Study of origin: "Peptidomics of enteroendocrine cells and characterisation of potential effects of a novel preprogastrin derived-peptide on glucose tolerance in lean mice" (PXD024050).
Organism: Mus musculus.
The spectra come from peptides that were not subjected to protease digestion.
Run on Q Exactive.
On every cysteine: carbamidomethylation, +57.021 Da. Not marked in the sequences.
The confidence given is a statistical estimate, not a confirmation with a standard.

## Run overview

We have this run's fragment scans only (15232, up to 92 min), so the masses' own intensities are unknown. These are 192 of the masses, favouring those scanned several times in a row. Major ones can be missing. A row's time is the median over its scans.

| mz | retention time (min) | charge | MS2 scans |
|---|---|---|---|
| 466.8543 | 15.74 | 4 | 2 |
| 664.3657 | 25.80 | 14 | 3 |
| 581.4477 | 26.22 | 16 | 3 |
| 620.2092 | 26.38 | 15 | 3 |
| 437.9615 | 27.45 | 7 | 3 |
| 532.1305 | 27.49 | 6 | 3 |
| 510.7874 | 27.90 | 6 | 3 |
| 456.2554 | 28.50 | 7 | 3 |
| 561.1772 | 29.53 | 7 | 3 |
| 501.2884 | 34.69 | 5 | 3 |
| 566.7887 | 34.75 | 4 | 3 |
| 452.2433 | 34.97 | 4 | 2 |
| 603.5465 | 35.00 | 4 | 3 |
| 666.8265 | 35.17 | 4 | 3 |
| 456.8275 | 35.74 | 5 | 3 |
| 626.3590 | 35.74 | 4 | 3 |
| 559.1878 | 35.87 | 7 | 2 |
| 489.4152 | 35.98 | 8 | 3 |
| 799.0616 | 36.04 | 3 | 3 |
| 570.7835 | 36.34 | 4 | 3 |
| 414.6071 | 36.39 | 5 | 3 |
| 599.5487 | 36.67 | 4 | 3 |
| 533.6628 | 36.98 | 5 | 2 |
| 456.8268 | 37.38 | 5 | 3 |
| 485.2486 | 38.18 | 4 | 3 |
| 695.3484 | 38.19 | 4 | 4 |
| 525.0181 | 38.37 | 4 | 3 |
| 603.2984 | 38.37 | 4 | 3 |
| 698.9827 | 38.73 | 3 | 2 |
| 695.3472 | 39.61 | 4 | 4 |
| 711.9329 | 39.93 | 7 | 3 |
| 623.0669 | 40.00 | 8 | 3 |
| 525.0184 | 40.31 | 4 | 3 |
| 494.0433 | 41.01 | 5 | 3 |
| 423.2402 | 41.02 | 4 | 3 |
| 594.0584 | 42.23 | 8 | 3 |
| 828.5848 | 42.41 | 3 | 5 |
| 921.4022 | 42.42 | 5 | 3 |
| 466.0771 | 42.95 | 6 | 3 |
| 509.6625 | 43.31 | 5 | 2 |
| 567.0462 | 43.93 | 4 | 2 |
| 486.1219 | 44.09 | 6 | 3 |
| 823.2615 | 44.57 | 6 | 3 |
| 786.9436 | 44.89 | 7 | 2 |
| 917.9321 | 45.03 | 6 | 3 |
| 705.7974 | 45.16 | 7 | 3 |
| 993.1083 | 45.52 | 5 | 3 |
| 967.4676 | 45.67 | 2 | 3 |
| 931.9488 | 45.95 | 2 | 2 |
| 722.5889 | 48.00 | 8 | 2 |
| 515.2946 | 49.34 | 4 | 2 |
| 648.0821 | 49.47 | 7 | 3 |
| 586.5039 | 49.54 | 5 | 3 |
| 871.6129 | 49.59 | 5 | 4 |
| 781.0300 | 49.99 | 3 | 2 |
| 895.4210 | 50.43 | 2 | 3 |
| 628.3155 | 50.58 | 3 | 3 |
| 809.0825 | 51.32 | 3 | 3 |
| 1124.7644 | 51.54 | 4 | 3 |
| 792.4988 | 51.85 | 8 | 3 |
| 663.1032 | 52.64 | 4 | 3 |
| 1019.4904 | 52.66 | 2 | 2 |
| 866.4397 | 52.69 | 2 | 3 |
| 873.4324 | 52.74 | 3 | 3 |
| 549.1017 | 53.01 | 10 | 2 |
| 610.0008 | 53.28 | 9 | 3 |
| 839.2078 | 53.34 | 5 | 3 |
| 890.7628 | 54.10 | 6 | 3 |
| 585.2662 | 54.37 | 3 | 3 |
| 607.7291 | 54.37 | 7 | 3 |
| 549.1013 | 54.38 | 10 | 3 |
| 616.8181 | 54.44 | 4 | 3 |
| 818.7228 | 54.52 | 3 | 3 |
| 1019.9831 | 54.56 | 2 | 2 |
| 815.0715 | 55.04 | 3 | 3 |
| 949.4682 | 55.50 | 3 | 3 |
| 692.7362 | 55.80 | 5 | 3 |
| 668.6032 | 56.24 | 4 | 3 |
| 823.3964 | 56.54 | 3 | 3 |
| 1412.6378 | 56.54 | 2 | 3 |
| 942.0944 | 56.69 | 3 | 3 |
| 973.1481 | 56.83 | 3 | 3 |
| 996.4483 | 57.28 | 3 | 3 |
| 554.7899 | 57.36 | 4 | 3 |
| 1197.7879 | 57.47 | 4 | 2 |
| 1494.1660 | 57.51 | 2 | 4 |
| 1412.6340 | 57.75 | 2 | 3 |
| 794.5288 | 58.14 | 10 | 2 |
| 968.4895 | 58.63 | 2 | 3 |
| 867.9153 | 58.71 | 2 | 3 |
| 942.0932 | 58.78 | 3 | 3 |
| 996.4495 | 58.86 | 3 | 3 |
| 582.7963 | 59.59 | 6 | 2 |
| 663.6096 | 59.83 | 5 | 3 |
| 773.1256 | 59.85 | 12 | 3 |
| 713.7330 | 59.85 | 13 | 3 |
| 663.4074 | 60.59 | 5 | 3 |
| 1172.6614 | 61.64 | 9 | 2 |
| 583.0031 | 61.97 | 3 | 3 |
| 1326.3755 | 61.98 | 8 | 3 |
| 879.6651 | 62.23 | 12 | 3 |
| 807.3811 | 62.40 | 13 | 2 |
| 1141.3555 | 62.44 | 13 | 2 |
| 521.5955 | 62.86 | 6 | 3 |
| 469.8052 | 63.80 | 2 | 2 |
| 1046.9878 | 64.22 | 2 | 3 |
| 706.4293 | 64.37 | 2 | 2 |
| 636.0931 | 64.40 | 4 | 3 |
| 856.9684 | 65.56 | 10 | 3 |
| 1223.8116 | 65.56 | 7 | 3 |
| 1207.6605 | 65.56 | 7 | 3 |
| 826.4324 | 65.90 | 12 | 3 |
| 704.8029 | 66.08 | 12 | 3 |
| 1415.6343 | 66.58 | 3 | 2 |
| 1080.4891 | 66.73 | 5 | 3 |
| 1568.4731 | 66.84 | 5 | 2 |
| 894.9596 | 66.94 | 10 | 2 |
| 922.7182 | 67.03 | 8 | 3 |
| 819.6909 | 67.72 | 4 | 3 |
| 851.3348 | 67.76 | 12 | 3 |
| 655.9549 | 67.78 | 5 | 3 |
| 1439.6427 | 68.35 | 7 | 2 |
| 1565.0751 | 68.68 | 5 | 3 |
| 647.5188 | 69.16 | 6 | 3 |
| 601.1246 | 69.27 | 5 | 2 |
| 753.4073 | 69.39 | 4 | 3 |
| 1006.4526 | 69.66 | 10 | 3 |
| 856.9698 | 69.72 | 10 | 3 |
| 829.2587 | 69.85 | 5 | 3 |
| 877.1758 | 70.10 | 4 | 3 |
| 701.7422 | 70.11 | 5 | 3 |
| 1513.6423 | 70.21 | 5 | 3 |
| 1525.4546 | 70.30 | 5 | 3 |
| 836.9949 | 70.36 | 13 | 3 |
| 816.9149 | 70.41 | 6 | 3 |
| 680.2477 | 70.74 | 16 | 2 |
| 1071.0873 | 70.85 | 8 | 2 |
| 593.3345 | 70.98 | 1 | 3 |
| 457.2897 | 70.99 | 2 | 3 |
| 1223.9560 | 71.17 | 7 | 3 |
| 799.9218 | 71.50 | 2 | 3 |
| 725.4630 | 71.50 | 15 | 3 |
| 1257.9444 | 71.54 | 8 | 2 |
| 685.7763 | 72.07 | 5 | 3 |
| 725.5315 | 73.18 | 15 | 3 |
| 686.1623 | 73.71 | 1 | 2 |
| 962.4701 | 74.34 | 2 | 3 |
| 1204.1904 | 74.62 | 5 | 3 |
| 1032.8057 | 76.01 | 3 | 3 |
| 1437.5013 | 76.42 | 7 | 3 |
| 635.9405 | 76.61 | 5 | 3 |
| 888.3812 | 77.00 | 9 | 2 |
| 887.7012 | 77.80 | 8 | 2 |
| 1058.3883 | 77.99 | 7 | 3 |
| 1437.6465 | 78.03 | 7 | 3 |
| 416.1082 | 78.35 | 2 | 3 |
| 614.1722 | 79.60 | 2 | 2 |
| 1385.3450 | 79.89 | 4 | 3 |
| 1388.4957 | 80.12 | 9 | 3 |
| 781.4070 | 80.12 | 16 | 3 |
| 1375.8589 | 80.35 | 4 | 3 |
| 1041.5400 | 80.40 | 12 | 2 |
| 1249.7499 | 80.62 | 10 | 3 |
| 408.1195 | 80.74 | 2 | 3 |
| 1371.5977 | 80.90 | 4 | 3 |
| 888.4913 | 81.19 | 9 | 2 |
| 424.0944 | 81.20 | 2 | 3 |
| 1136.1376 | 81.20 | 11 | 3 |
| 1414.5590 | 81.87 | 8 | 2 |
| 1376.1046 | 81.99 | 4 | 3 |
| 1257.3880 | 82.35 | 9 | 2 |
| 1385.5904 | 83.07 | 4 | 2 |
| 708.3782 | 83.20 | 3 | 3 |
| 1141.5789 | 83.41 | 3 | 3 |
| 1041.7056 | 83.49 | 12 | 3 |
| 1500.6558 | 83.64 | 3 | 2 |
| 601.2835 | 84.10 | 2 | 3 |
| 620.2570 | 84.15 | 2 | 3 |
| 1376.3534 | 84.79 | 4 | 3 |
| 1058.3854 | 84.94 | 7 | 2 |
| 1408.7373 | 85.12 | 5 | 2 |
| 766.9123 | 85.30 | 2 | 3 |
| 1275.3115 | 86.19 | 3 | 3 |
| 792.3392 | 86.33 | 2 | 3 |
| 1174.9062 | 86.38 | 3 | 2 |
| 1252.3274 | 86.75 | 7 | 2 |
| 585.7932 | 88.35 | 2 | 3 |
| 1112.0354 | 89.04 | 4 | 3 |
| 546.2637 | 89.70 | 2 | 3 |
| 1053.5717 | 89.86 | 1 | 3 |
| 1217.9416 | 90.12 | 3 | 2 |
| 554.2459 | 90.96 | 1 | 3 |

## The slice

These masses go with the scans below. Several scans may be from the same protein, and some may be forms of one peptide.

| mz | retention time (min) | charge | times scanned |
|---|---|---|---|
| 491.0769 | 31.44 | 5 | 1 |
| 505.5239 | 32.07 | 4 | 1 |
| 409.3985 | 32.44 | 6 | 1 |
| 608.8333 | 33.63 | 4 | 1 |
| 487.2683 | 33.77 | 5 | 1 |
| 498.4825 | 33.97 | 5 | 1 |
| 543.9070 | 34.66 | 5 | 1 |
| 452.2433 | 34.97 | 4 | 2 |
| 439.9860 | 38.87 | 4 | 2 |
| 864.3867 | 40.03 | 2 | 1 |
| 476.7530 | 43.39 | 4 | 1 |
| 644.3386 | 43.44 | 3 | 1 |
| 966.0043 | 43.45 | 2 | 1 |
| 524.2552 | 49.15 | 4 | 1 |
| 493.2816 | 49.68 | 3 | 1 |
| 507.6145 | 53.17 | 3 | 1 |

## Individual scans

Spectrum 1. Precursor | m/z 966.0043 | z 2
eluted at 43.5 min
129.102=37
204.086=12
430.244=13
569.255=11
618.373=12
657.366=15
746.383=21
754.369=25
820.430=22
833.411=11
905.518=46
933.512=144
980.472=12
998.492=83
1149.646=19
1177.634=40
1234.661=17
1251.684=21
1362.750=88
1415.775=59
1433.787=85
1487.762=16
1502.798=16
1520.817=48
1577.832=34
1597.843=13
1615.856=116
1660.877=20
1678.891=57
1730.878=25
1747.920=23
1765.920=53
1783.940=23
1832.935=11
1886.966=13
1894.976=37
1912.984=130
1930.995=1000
Peak assignments:
internal PFGK: 430.24
y6: 569.26
b6: 657.37
y8: 754.37
b7: 820.43
a8: 905.52
b8: 933.51
y10: 998.49
a10: 1149.65
b10: 1177.63
b11: 1234.66
b12: 1362.75
b13-H2O: 1415.78
b13: 1433.79
y14: 1487.76
b14-H2O: 1502.80
b14: 1520.82
b15: 1577.83
y15-H2O: 1597.84
y15: 1615.86
b16-H2O: 1660.88
b16: 1678.89
y16: 1730.88
b17-H2O: 1747.92
b17: 1765.92
p: 1931.00
Candidate peptides:
1. VTDKGRYLPFGKASGTSF, 99%
Source protein: Zymogen granule membrane protein 16 (Zg16, Q8K0C5)

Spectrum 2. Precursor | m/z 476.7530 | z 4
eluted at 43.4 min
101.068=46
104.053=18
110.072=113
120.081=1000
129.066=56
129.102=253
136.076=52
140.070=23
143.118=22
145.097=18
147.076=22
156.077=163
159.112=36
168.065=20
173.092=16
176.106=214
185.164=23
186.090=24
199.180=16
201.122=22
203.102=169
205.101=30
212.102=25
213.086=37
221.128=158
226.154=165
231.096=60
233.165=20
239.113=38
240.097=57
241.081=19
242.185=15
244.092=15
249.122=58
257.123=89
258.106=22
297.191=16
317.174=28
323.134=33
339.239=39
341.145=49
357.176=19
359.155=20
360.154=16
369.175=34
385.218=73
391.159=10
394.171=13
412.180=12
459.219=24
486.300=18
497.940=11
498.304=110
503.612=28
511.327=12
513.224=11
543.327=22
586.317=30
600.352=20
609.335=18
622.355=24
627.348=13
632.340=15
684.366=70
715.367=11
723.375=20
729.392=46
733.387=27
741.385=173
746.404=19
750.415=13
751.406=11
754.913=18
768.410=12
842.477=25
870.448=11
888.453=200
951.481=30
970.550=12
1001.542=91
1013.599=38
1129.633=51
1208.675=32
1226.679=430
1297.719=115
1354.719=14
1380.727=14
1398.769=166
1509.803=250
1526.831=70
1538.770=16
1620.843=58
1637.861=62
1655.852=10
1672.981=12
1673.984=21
Peak assignments:
immonium H: 110.07
immonium F: 120.08
y2++: 129.07
internal TA-CO: 145.10
y1: 156.08
internal TA: 173.09
internal TE-CO: 203.10
internal TE-H2O: 213.09
a2: 221.13
internal PK: 226.15
internal TE: 231.10
y2-H2O: 239.11
internal EQ-H2O: 240.10
internal KI: 242.19
internal GGE: 244.09
b2: 249.12
y2: 257.12
internal EQ: 258.11
internal APK: 297.19
internal PKI: 339.24
internal TEQ-H2O: 341.15
internal GGEI: 357.18
internal TEQ: 359.16
b3-H2O: 360.15
y3: 385.22
internal FGGE: 391.16
y4: 498.30
internal PKIFG: 543.33
y16+++: 586.32
internal PKIFGG: 600.35
y5-H2O: 609.34
y5: 627.35
y6: 684.37
y7-H2O: 723.38
y7: 741.39
y14-H2O++: 754.91
y8-H2O: 870.45
y8: 888.45
y9: 1001.54
y10: 1129.63
y11-H2O: 1208.68
y11: 1226.68
y12: 1297.72
y13: 1398.77
y14-NH3: 1509.80
y14: 1526.83
y15-H2O: 1637.86
y15: 1655.85
Candidate peptides:
1. FTEQTAPKIFGGEIKTH, 99%
Source protein: Protein disulfide-isomerase (P4hb, P09103)

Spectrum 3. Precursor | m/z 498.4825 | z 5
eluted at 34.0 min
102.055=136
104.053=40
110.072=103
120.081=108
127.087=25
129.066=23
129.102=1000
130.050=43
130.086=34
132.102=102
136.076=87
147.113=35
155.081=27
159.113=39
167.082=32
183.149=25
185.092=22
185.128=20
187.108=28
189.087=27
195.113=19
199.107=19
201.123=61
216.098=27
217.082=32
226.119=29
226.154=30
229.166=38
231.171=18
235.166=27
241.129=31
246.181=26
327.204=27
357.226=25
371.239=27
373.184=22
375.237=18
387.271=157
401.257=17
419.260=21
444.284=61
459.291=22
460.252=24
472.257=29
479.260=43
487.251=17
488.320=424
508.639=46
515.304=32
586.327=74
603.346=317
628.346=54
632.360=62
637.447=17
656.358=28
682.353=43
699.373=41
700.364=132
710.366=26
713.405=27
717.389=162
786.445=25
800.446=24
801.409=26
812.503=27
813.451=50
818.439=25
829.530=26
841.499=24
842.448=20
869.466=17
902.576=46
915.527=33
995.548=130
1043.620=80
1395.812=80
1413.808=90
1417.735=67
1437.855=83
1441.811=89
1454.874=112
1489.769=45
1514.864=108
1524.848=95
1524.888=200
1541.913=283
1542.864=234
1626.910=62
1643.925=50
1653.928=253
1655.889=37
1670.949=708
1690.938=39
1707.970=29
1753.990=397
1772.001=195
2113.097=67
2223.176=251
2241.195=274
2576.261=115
Peak assignments:
immonium E: 102.06
y1: 132.10
internal VS-CO: 159.11
internal VS: 187.11
internal SE-CO: 189.09
internal TN: 216.10
internal SE: 217.08
y2: 231.17
internal TRV: 357.23
internal DTR: 373.18
y3: 387.27
internal TTTR: 460.25
y4: 488.32
y5: 603.35
y6-H2O: 699.37
y6-NH3: 700.36
y6: 717.39
y7-NH3: 801.41
b7-NH3: 812.50
y7: 818.44
b7: 829.53
b9: 1043.62
b13-NH3: 1437.86
b13: 1454.87
b14-NH3: 1524.89
b14: 1541.91
b15-NH3: 1653.93
b15: 1670.95
b16-H2O: 1753.99
b16: 1772.00
b20-NH3: 2241.20
Candidate peptides:
1. KTTTRKIVDGRVVSETNDTRVL, 99%
Source protein: Keratin, type I cytoskeletal 18 (Krt18, P05784) (or a close relative)

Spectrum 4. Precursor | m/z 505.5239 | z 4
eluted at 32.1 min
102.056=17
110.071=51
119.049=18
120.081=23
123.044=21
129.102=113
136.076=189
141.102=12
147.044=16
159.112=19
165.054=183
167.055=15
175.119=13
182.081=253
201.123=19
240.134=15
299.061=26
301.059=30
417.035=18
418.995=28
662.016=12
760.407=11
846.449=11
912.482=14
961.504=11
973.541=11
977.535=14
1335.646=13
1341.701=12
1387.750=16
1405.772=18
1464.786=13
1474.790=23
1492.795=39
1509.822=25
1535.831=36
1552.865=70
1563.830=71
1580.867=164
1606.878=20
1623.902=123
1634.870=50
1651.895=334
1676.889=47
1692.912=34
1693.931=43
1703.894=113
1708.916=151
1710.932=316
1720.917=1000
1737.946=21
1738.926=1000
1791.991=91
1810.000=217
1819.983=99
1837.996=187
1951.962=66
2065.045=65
Peak assignments:
immonium Y: 136.08
a2: 159.11
y1: 182.08
b13-NH3: 1405.77
b14-NH3: 1492.80
b14: 1509.82
a15: 1552.87
b15-NH3: 1563.83
b15: 1580.87
a16: 1623.90
b16-NH3: 1634.87
b16: 1651.90
a17: 1710.93
b17-H2O: 1720.92
b17: 1738.93
a18: 1810.00
b18-H2O: 1819.98
b18: 1838.00
Candidate peptides:
1. SVRTPSQRVRPASSAASVY, 90%
Source protein: Keratin, type I cytoskeletal 18 (Krt18, P05784) (or a close relative)

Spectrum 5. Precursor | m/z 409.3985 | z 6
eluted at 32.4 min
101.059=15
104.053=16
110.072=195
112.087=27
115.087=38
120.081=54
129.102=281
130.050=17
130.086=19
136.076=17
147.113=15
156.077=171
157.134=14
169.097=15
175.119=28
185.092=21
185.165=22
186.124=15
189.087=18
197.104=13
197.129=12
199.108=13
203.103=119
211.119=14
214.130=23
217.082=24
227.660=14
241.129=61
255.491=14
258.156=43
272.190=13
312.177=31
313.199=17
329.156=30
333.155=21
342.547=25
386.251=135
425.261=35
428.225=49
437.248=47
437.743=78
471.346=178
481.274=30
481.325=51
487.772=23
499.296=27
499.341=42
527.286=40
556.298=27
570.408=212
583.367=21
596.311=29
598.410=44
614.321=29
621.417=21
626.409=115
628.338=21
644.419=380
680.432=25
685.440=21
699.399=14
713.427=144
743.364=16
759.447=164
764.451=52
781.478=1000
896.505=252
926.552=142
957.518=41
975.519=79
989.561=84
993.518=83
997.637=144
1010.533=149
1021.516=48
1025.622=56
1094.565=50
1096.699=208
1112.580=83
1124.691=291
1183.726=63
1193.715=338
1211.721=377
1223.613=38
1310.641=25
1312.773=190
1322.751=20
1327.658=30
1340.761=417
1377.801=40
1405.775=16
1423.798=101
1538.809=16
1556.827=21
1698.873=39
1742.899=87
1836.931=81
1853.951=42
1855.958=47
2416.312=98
Peak assignments:
immonium H: 110.07
immonium R-NH3: 112.09
y1: 156.08
internal SE-CO: 189.09
internal GR: 214.13
internal SE: 217.08
b2-NH3: 241.13
b2: 258.16
y2: 312.18
internal GRV: 313.20
internal DGR: 329.16
b9+++: 342.55
b3: 386.25
y3: 425.26
internal VDGR: 428.23
b13+++: 481.27
b4-H2O: 481.33
y9++: 556.30
a5: 570.41
b5: 598.41
y5: 680.43
a6: 685.44
b6: 713.43
y6-NH3: 764.45
y6: 781.48
y7: 896.51
b8: 926.55
y8-NH3: 993.52
b9: 1025.62
y9-NH3: 1094.57
a10: 1096.70
b10: 1124.69
a11: 1183.73
b11-H2O: 1193.72
b11: 1211.72
y10-NH3: 1223.61
y11-NH3: 1310.64
a12: 1312.77
b12-H2O: 1322.75
y11: 1327.66
b12: 1340.76
b13-H2O: 1423.80
b14-NH3: 1538.81
y16-NH3: 1836.93
y16: 1853.95
Candidate peptides:
1. TRKIVDGRVVSETNDTRVLRH, 99%
Source protein: Keratin, type I cytoskeletal 18 (Krt18, P05784) (or a close relative)

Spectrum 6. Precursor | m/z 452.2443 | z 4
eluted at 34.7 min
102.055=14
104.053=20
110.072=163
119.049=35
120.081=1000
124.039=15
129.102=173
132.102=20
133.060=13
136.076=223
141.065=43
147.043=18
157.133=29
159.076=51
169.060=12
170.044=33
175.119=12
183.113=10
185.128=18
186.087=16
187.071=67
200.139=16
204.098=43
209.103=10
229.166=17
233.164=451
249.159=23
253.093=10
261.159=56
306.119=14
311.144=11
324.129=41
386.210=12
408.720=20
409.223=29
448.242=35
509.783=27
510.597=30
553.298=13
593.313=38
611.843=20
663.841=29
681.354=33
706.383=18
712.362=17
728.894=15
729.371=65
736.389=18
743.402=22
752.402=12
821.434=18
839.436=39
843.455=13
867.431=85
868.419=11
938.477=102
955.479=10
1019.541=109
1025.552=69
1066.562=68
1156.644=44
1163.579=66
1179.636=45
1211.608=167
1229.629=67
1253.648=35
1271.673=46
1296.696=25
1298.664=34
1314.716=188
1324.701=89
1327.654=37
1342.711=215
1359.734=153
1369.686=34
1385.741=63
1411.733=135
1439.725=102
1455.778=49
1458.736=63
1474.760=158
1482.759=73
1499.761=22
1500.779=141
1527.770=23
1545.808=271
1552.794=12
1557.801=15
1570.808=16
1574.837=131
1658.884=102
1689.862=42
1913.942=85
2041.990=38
Peak assignments:
immonium H: 110.07
immonium F: 120.08
immonium Y: 136.08
internal IA-CO: 157.13
internal IA: 185.13
y2-H2O: 186.09
y2-NH3: 187.07
internal AK: 200.14
y2: 204.10
internal HA: 209.10
a2: 233.16
internal DH: 253.09
b2: 261.16
internal ADH: 324.13
y7++: 408.72
y10++: 611.84
y12-NH3++: 729.37
b12-H2O++: 736.39
y14-NH3++: 821.43
y11-NH3: 1342.71
y11: 1359.73
y12: 1474.76
y13: 1545.81
y14: 1658.88
Candidate peptides:
1. FIADHIRHHAKYLNA, 99%
Source protein: S-formylglutathione hydrolase (Esd, Q9R0P3)

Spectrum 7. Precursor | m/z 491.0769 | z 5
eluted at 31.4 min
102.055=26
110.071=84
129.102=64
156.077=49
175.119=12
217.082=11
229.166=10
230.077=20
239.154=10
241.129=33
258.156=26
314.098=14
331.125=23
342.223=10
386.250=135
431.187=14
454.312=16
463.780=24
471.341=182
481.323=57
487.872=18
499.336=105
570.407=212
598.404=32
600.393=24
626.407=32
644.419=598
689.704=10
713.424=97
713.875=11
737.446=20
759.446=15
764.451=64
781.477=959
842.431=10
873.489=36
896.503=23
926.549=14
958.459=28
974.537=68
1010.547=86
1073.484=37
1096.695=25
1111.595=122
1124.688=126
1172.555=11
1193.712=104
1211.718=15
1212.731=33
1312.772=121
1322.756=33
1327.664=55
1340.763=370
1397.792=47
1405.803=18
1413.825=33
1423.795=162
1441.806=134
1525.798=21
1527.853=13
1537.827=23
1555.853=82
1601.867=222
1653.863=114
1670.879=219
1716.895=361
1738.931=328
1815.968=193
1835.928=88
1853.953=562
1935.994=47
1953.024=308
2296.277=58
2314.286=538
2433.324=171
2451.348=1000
The same neutral mass as scan 5, in a different charge state. The peaks in common include scan 5's b10, b11, b12, y1, y6, y7, y11 and y16.
Peak assignments:
immonium E: 102.06
immonium H: 110.07
y1: 156.08
internal SE: 217.08
internal ND: 230.08
b2-NH3: 241.13
b2: 258.16
internal TND: 331.13
b3: 386.25
b8++: 463.78
a4: 471.34
b4-H2O: 481.32
b4: 499.34
a5: 570.41
b5: 598.40
b6: 713.42
y12++: 713.88
y6-NH3: 764.45
y6: 781.48
y7: 896.50
b8: 926.55
y8: 1010.55
a10: 1096.70
y9: 1111.60
b10: 1124.69
b11-H2O: 1193.71
b11: 1211.72
a12: 1312.77
b12-H2O: 1322.76
y11: 1327.66
b12: 1340.76
b13-H2O: 1423.80
b13: 1441.81
y13: 1525.80
a14: 1527.85
b14: 1555.85
b15-NH3: 1653.86
b15: 1670.88
y15: 1738.93
y16-H2O: 1835.93
y16: 1853.95
y17-NH3: 1935.99
y17: 1953.02
b20: 2296.28
p: 2451.35
Candidate peptides:
1. TRKIVDGRVVSETNDTRVLRH, 99%
Source protein: Keratin, type I cytoskeletal 18 (Krt18, P05784) (or a close relative)

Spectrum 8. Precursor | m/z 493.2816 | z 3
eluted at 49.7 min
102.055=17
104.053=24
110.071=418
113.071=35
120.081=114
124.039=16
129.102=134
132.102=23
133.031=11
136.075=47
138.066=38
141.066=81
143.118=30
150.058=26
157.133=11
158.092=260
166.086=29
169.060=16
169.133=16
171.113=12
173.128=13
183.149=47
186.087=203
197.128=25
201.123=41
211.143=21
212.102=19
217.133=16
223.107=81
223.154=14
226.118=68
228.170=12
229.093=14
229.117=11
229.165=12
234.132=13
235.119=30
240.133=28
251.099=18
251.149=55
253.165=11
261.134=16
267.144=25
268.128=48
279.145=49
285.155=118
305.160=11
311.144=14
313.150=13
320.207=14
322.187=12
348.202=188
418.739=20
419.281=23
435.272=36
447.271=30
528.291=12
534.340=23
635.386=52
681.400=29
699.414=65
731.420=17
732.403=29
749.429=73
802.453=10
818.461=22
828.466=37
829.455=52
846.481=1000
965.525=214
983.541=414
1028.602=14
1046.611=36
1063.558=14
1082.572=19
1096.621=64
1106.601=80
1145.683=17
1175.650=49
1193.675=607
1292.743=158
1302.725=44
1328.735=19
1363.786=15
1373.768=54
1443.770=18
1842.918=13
Peak assignments:
immonium H: 110.07
immonium F: 120.08
internal AV-CO: 143.12
a2: 158.09
y1: 166.09
b2-NH3: 169.06
internal VP-CO: 169.13
internal AV: 171.11
internal TV-CO: 173.13
internal PL-CO: 183.15
b2: 186.09
internal VP: 197.13
internal TV: 201.12
internal PL: 211.14
internal PN: 212.10
internal LH-CO: 223.15
internal HP: 235.12
internal LH: 251.15
b3-H2O: 267.14
b3-NH3: 268.13
b3: 285.16
y2-NH3: 305.16
internal PNT: 313.15
y2: 322.19
internal PLH: 348.20
y3: 435.27
internal VPLH: 447.27
y4: 534.34
y5: 635.39
internal PNTVLR: 681.40
y6-H2O: 731.42
y6-NH3: 732.40
y6: 749.43
y7-H2O: 828.47
y7-NH3: 829.46
y7: 846.48
y8-H2O: 965.53
y8: 983.54
y9: 1096.62
y10: 1193.68
y11: 1292.74
y12: 1363.79
Candidate peptides:
1. NAVPLHPNTVLRF, 99%
Source protein: Zymogen granule membrane protein 16 (Zg16, Q8K0C5)

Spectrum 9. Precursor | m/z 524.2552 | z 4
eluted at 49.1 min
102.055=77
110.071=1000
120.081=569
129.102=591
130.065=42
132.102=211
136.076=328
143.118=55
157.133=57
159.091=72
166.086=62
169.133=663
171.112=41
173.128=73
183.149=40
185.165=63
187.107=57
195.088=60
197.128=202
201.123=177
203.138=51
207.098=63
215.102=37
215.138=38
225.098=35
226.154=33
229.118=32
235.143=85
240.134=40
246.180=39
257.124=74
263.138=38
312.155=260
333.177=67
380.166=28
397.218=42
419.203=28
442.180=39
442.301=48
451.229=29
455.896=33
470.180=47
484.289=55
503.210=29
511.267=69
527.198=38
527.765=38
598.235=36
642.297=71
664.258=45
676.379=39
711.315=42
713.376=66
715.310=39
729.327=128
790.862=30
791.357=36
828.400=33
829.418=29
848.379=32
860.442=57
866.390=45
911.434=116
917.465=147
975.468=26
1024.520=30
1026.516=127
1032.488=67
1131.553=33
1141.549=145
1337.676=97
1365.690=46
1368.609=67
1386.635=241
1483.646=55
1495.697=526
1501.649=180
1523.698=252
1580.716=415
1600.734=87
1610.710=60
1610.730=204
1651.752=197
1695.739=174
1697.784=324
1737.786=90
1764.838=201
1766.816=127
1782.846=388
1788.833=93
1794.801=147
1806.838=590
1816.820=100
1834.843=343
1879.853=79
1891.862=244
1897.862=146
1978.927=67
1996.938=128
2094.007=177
Peak assignments:
immonium H: 110.07
immonium F: 120.08
y1: 132.10
a2: 169.13
internal SI-CO: 173.13
internal VD-CO: 187.11
internal GH: 195.09
b2: 197.13
internal SI: 201.12
y2: 203.14
internal VD: 215.10
internal HS: 225.10
b3: 312.16
y4: 397.22
b12+++: 455.90
y7: 642.30
y8-H2O: 711.32
internal PQRMSI: 713.38
y8: 729.33
y9-H2O: 848.38
y9: 866.39
b8: 911.43
b9: 1024.52
b16: 1697.78
y17-H2O: 1764.84
y17: 1782.85
a17: 1806.84
b17-H2O: 1816.82
b17: 1834.84
y18-H2O: 1879.85
b18: 1891.86
y18: 1897.86
y19-H2O: 1978.93
y19: 1996.94
p: 2094.01
Candidate peptides:
1. PVDPQRMSIFGHSMGGHGAL, 99%
Source protein: S-formylglutathione hydrolase (Esd, Q9R0P3)

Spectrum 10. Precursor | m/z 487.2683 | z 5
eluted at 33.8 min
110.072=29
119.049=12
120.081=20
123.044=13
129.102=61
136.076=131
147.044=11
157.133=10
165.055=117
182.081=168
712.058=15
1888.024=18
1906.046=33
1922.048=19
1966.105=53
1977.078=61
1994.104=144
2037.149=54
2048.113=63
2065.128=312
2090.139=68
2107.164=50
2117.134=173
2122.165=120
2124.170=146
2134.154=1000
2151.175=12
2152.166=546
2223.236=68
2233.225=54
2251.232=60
Relative to scan 4, the neutral mass is about 413.24 Da heavier. The peaks in common include scan 4's y1. Moved by the same mass: scan 4's b15 to 1994.10 (b19 here), b16 to 2065.13 (b20 here), b17 to 2152.17 (b21 here), b18 to 2251.23 (b22 here).
Peak assignments:
immonium Y: 136.08
y1: 182.08
b18-NH3: 1906.05
a19: 1966.11
b19-NH3: 1977.08
b19: 1994.10
a20: 2037.15
b20-NH3: 2048.11
b20: 2065.13
a21: 2124.17
b21-H2O: 2134.15
b21: 2152.17
a22: 2223.24
b22-H2O: 2233.23
b22: 2251.23
Candidate peptides:
1. RSLGSVRTPSQRVRPASSAASVY, 60%
Source protein: Keratin, type I cytoskeletal 18 (Krt18, P05784) (or a close relative), if the peptide is right

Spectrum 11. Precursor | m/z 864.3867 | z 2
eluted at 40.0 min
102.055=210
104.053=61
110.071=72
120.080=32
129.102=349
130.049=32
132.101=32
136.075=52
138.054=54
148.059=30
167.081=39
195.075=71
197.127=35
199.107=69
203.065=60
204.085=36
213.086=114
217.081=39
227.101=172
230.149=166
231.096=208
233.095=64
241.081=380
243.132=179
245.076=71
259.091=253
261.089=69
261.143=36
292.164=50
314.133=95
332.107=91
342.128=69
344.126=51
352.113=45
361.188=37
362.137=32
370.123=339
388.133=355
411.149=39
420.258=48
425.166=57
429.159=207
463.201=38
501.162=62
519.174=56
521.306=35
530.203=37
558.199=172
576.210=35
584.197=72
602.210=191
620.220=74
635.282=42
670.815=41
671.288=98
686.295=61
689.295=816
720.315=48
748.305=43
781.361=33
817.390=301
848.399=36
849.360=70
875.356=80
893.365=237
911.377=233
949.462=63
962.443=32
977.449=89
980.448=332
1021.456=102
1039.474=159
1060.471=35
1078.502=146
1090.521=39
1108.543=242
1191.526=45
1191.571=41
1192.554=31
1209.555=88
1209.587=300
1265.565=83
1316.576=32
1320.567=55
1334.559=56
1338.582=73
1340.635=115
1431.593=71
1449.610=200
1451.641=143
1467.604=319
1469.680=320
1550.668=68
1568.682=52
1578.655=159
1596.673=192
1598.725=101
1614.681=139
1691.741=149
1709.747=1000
Peak assignments:
a1: 102.06
immonium M: 104.05
y1: 132.10
immonium Y: 136.08
internal PE-CO: 199.11
internal SD: 203.07
internal ES: 217.08
internal PE: 227.10
internal TK: 230.15
a2: 231.10
internal MT: 233.10
b2-H2O: 241.08
y2-H2O: 243.13
internal DE: 245.08
b2: 259.09
internal EM: 261.09
y2: 261.14
internal KY: 292.16
internal PES: 314.13
internal ESD: 332.11
internal EMT-H2O: 344.13
internal MTK: 361.19
internal EMT: 362.14
b3-H2O: 370.12
b3: 388.13
internal KYK: 420.26
internal PESD: 429.16
y4: 463.20
b4-H2O: 501.16
b4: 519.17
internal TKYK: 521.31
internal PESDE: 558.20
b5-H2O: 602.21
b5: 620.22
y11++: 670.82
y6-H2O: 671.29
y6: 689.30
a6: 720.32
b6: 748.31
y7: 817.39
b7-H2O: 893.37
b7: 911.38
y8-H2O: 962.44
y8: 980.45
b8-H2O: 1021.46
b8: 1039.47
y9-H2O: 1090.52
y9: 1108.54
y10-H2O: 1191.57
y10-NH3: 1192.55
y10: 1209.59
b10: 1265.57
y11: 1340.64
b12-H2O: 1449.61
b12: 1467.60
y12: 1469.68
b13-H2O: 1578.66
b13: 1596.67
y13: 1598.73
Candidate peptides:
1. EEEMTKYKPESDEL, 99%
Source protein: Protein disulfide-isomerase (P4hb, P09103)

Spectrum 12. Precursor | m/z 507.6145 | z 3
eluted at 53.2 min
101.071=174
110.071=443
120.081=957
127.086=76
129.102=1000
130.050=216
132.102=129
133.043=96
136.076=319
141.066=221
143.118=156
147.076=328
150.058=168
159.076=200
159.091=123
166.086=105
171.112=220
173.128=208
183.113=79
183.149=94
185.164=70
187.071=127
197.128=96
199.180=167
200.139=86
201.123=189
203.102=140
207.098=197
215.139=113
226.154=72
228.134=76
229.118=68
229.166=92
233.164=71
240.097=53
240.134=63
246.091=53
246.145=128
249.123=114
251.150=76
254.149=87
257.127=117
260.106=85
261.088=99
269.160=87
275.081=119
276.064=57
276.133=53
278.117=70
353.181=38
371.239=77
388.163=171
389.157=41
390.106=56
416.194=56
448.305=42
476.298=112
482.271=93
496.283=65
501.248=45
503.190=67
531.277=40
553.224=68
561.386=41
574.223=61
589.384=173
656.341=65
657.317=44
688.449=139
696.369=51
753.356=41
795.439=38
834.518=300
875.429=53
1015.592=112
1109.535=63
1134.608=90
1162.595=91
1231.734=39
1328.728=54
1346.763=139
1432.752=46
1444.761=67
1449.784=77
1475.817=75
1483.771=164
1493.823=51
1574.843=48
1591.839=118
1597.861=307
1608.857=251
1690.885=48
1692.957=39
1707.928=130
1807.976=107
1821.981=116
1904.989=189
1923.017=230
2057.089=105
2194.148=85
Peak assignments:
immonium Q: 101.07
immonium H: 110.07
y1-NH3: 130.05
immonium C(cam): 133.04
y1: 147.08
a2: 159.08
b2: 187.07
y2-H2O: 228.13
y2-NH3: 229.12
y4-NH3++: 240.13
y2: 246.15
y4: 496.28
b5: 574.22
y7: 834.52
a10: 1134.61
b10: 1162.60
y12-NH3: 1432.75
y12: 1449.78
Candidate peptides:
1. ADCNLLPKLHIVQ, 99%
Source protein: Chloride intracellular channel protein 1 (Clic1, Q9Z1Q5)

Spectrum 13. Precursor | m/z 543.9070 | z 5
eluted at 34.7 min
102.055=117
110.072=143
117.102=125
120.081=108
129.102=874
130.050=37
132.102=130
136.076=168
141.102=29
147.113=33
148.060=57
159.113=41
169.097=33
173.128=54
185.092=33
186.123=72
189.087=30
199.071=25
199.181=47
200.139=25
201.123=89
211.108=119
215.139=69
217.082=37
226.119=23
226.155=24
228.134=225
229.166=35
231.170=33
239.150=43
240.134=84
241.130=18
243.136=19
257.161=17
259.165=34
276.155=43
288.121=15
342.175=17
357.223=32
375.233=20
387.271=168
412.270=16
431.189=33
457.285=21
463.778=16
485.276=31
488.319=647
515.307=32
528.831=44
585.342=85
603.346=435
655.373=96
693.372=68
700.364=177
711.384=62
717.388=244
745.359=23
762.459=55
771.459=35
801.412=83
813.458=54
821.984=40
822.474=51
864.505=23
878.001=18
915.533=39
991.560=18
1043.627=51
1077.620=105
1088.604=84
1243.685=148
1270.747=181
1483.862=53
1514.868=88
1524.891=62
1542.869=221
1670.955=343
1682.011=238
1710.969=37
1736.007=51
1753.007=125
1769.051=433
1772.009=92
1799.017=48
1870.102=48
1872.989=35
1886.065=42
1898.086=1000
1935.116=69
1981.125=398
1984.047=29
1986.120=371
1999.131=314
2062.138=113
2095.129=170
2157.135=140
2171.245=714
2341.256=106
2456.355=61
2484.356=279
Relative to scan 3, the neutral mass is about 227.12 Da heavier. The peaks in common include that scan's y1, y2, y3, y4, y5 and y6. Shifted by that mass: that scan's b9 to 1270.75 (b11 here), b13 to 1682.01 (b15 here), b14 to 1769.05 (b16 here), b15 to 1898.09 (b17 here), b16 to 1999.13 (b18 here).
Peak assignments:
immonium E: 102.06
y1: 132.10
internal SE-CO: 189.09
internal SE-H2O: 199.07
a2: 200.14
b2-NH3: 211.11
internal SE: 217.08
b2: 228.13
internal QK-CO: 229.17
y2: 231.17
internal QK: 257.16
internal TRV: 357.22
y3: 387.27
internal GRVV: 412.27
b8-NH3++: 463.78
y4: 488.32
b9++: 528.83
y5-H2O: 585.34
y5: 603.35
y6-NH3: 700.36
y6: 717.39
y7-NH3: 801.41
b18-NH3++: 991.56
b11: 1270.75
b13: 1483.86
b15: 1682.01
b16: 1769.05
b17: 1898.09
b18-H2O: 1981.13
b18: 1999.13
Candidate peptides:
1. VQKTTTRKIVDGRVVSETNDTRVL, 99%
Source protein: Keratin, type I cytoskeletal 18 (Krt18, P05784) (or a close relative)

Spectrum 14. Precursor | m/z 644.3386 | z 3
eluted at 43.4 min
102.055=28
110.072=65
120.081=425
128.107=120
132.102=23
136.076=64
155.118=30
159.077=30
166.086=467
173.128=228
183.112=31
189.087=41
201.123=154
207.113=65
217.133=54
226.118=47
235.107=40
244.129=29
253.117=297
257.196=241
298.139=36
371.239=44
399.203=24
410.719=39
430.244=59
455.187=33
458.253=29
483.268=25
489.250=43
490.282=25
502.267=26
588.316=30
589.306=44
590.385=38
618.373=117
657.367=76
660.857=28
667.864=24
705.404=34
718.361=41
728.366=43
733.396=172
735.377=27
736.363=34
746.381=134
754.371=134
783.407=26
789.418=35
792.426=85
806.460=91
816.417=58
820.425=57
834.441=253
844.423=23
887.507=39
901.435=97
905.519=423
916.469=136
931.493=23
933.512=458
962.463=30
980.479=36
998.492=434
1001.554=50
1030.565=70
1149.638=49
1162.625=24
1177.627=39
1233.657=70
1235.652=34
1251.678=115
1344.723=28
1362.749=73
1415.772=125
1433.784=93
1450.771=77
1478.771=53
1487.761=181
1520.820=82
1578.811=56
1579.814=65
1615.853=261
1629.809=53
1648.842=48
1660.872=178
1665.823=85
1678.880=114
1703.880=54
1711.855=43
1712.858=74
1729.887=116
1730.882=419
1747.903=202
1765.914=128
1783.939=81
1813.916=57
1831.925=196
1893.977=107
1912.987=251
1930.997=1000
Same neutral mass as scan 1, in a different charge state and at about the same time. Recurring here: that scan's b14, b16, b17, y8, y10, y14, y15 and y16.
Peak assignments:
immonium F: 120.08
immonium Y: 136.08
internal AS: 159.08
y1: 166.09
a2: 173.13
b2-H2O: 183.11
internal TS: 189.09
b2: 201.12
y2-H2O: 235.11
internal DK: 244.13
y2: 253.12
b3-H2O: 298.14
b7++: 410.72
internal PFGK: 430.24
b8-H2O++: 458.25
internal PFGKAS: 588.32
b6: 657.37
y14-H2O++: 735.38
y8-H2O: 736.36
y8: 754.37
b15++: 789.42
b7: 820.43
y9: 901.44
a8: 905.52
y17++: 916.47
b8: 933.51
y10-H2O: 980.48
y10: 998.49
b9: 1030.57
a10: 1149.64
b10: 1177.63
b12: 1362.75
b13-H2O: 1415.77
b13: 1433.78
y14: 1487.76
b14: 1520.82
y15: 1615.85
b16-H2O: 1660.87
b16: 1678.88
y16-H2O: 1712.86
y16: 1730.88
b17-H2O: 1747.90
b17: 1765.91
y17-H2O: 1813.92
y17: 1831.93
p: 1931.00
Candidate peptides:
1. VTDKGRYLPFGKASGTSF, 99%
Source protein: Zymogen granule membrane protein 16 (Zg16, Q8K0C5)

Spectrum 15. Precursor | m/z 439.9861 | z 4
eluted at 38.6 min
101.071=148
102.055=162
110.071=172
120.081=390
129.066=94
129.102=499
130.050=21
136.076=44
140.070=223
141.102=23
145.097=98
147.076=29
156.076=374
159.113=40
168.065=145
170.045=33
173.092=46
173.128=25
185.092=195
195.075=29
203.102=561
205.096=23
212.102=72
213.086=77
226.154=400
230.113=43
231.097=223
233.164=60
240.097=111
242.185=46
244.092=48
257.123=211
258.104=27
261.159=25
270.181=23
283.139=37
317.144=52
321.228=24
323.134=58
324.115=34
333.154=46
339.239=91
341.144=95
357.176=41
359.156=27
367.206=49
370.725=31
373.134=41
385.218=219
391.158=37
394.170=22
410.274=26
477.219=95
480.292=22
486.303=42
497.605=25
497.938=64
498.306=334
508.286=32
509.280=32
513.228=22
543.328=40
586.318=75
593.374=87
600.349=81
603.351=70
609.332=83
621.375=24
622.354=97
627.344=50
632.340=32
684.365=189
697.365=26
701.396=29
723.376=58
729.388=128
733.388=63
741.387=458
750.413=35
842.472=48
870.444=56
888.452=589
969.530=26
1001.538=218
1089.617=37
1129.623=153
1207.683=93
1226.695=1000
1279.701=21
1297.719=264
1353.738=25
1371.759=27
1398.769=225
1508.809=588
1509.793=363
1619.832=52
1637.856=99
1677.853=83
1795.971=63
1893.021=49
Relative to scan 2, the neutral mass is about 147.07 Da lighter. Recurring here: scan 2's y6, y7, y8, y9, y10, y11, y12 and y13.
Peak assignments:
immonium Q: 101.07
immonium E: 102.06
immonium H: 110.07
immonium F: 120.08
y2++: 129.07
internal TA-CO: 145.10
y1: 156.08
internal TA: 173.09
a2: 203.10
internal FG: 205.10
internal QT-H2O: 212.10
b2-H2O: 213.09
internal PK: 226.15
internal QT: 230.11
b2: 231.10
internal IF-CO: 233.16
internal KI: 242.19
internal GGE: 244.09
y2: 257.12
internal IF: 261.16
internal PKI: 339.24
b3-H2O: 341.14
internal GGEI: 357.18
b3: 359.16
y3-H2O: 367.21
y3: 385.22
internal FGGE: 391.16
internal APKI: 410.27
y4-H2O: 480.29
internal PKIF: 486.30
y4: 498.31
b5-H2O: 513.23
internal PKIFG: 543.33
internal PKIFGG: 600.35
y5-H2O: 609.33
y5: 627.34
y6: 684.37
y7-H2O: 723.38
y7: 741.39
y8-H2O: 870.44
y8: 888.45
y9: 1001.54
y10: 1129.62
y11: 1226.70
y12-H2O: 1279.70
y12: 1297.72
y13: 1398.77
y14-H2O: 1508.81
y14-NH3: 1509.79
y15-H2O: 1637.86
Candidate peptides:
1. TEQTAPKIFGGEIKTH, 99%
Source protein: Protein disulfide-isomerase (P4hb, P09103)

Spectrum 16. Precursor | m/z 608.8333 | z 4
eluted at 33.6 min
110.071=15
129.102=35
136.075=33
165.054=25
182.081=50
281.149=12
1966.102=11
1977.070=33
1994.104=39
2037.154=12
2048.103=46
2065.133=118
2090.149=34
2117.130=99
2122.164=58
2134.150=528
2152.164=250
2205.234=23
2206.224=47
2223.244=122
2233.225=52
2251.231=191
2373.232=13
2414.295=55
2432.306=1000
Against scan 4, the neutral mass is about 413.24 Da heavier. Shared peaks include scan 4's y1. Shifted by that mass: scan 4's b15 to 1994.10 (b19 here), b16 to 2065.13 (b20 here), b17 to 2152.16 (b21 here), b18 to 2251.23 (b22 here).
Peak assignments:
immonium Y: 136.08
y1: 182.08
y2: 281.15
a19: 1966.10
b19-NH3: 1977.07
b19: 1994.10
b20-NH3: 2048.10
b20: 2065.13
b21-H2O: 2134.15
b21: 2152.16
a22: 2223.24
b22-H2O: 2233.23
b22: 2251.23
p: 2432.31
Candidate peptides:
1. RSLGSVRTPSQRVRPASSAASVY, 60%
Source protein: Keratin, type I cytoskeletal 18 (Krt18, P05784) (or a close relative), if the peptide is right

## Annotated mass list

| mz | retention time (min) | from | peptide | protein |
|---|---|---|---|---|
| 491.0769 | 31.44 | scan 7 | TRKIVDGRVVSETNDTRVLRH | Krt18 (or a close relative) |
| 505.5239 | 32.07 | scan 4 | SVRTPSQRVRPASSAASVY | Krt18 (or a close relative) |
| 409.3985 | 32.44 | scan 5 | TRKIVDGRVVSETNDTRVLRH | Krt18 (or a close relative) |
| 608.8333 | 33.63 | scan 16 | RSLGSVRTPSQRVRPASSAASVY (uncertain) | Krt18 (or a close relative), if the peptide is right |
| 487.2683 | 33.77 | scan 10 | RSLGSVRTPSQRVRPASSAASVY (uncertain) | Krt18 (or a close relative), if the peptide is right |
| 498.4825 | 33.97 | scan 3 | KTTTRKIVDGRVVSETNDTRVL | Krt18 (or a close relative) |
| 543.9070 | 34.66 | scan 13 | VQKTTTRKIVDGRVVSETNDTRVL | Krt18 (or a close relative) |
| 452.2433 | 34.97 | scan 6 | FIADHIRHHAKYLNA | Esd |
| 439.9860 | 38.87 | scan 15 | TEQTAPKIFGGEIKTH | P4hb |
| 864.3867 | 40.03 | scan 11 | EEEMTKYKPESDEL | P4hb |
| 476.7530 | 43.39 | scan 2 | FTEQTAPKIFGGEIKTH | P4hb |
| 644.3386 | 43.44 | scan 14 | VTDKGRYLPFGKASGTSF | Zg16 |
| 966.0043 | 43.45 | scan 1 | VTDKGRYLPFGKASGTSF | Zg16 |
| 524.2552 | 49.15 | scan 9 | PVDPQRMSIFGHSMGGHGAL | Esd |
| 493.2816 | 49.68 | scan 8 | NAVPLHPNTVLRF | Zg16 |
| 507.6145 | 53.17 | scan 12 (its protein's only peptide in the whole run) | ADCNLLPKLHIVQ | Clic1 (rests on one peptide) |

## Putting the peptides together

- Scans 1, 8 and 14: 2 peptides of Zymogen granule membrane protein 16 (Zg16, Q8K0C5). These scans cover residues 111-141 of its 167 residues.
- Scans 2, 11 and 15: 3 peptides of Protein disulfide-isomerase (P4hb, P09103). These scans cover residues 242-258 and 323-336 of its 509 residues.
- Scans 3, 4, 5, 7 and 13: 4 peptides of Keratin, type I cytoskeletal 18 (Krt18, P05784). These scans cover residues 19-37 and 398-423 of its 423 residues. Scans 10 and 16 may belong here too.
- Scans 6 and 9: 2 peptides of S-formylglutathione hydrolase (Esd, Q9R0P3). These scans cover residues 137-156 and 268-282 of its 282 residues.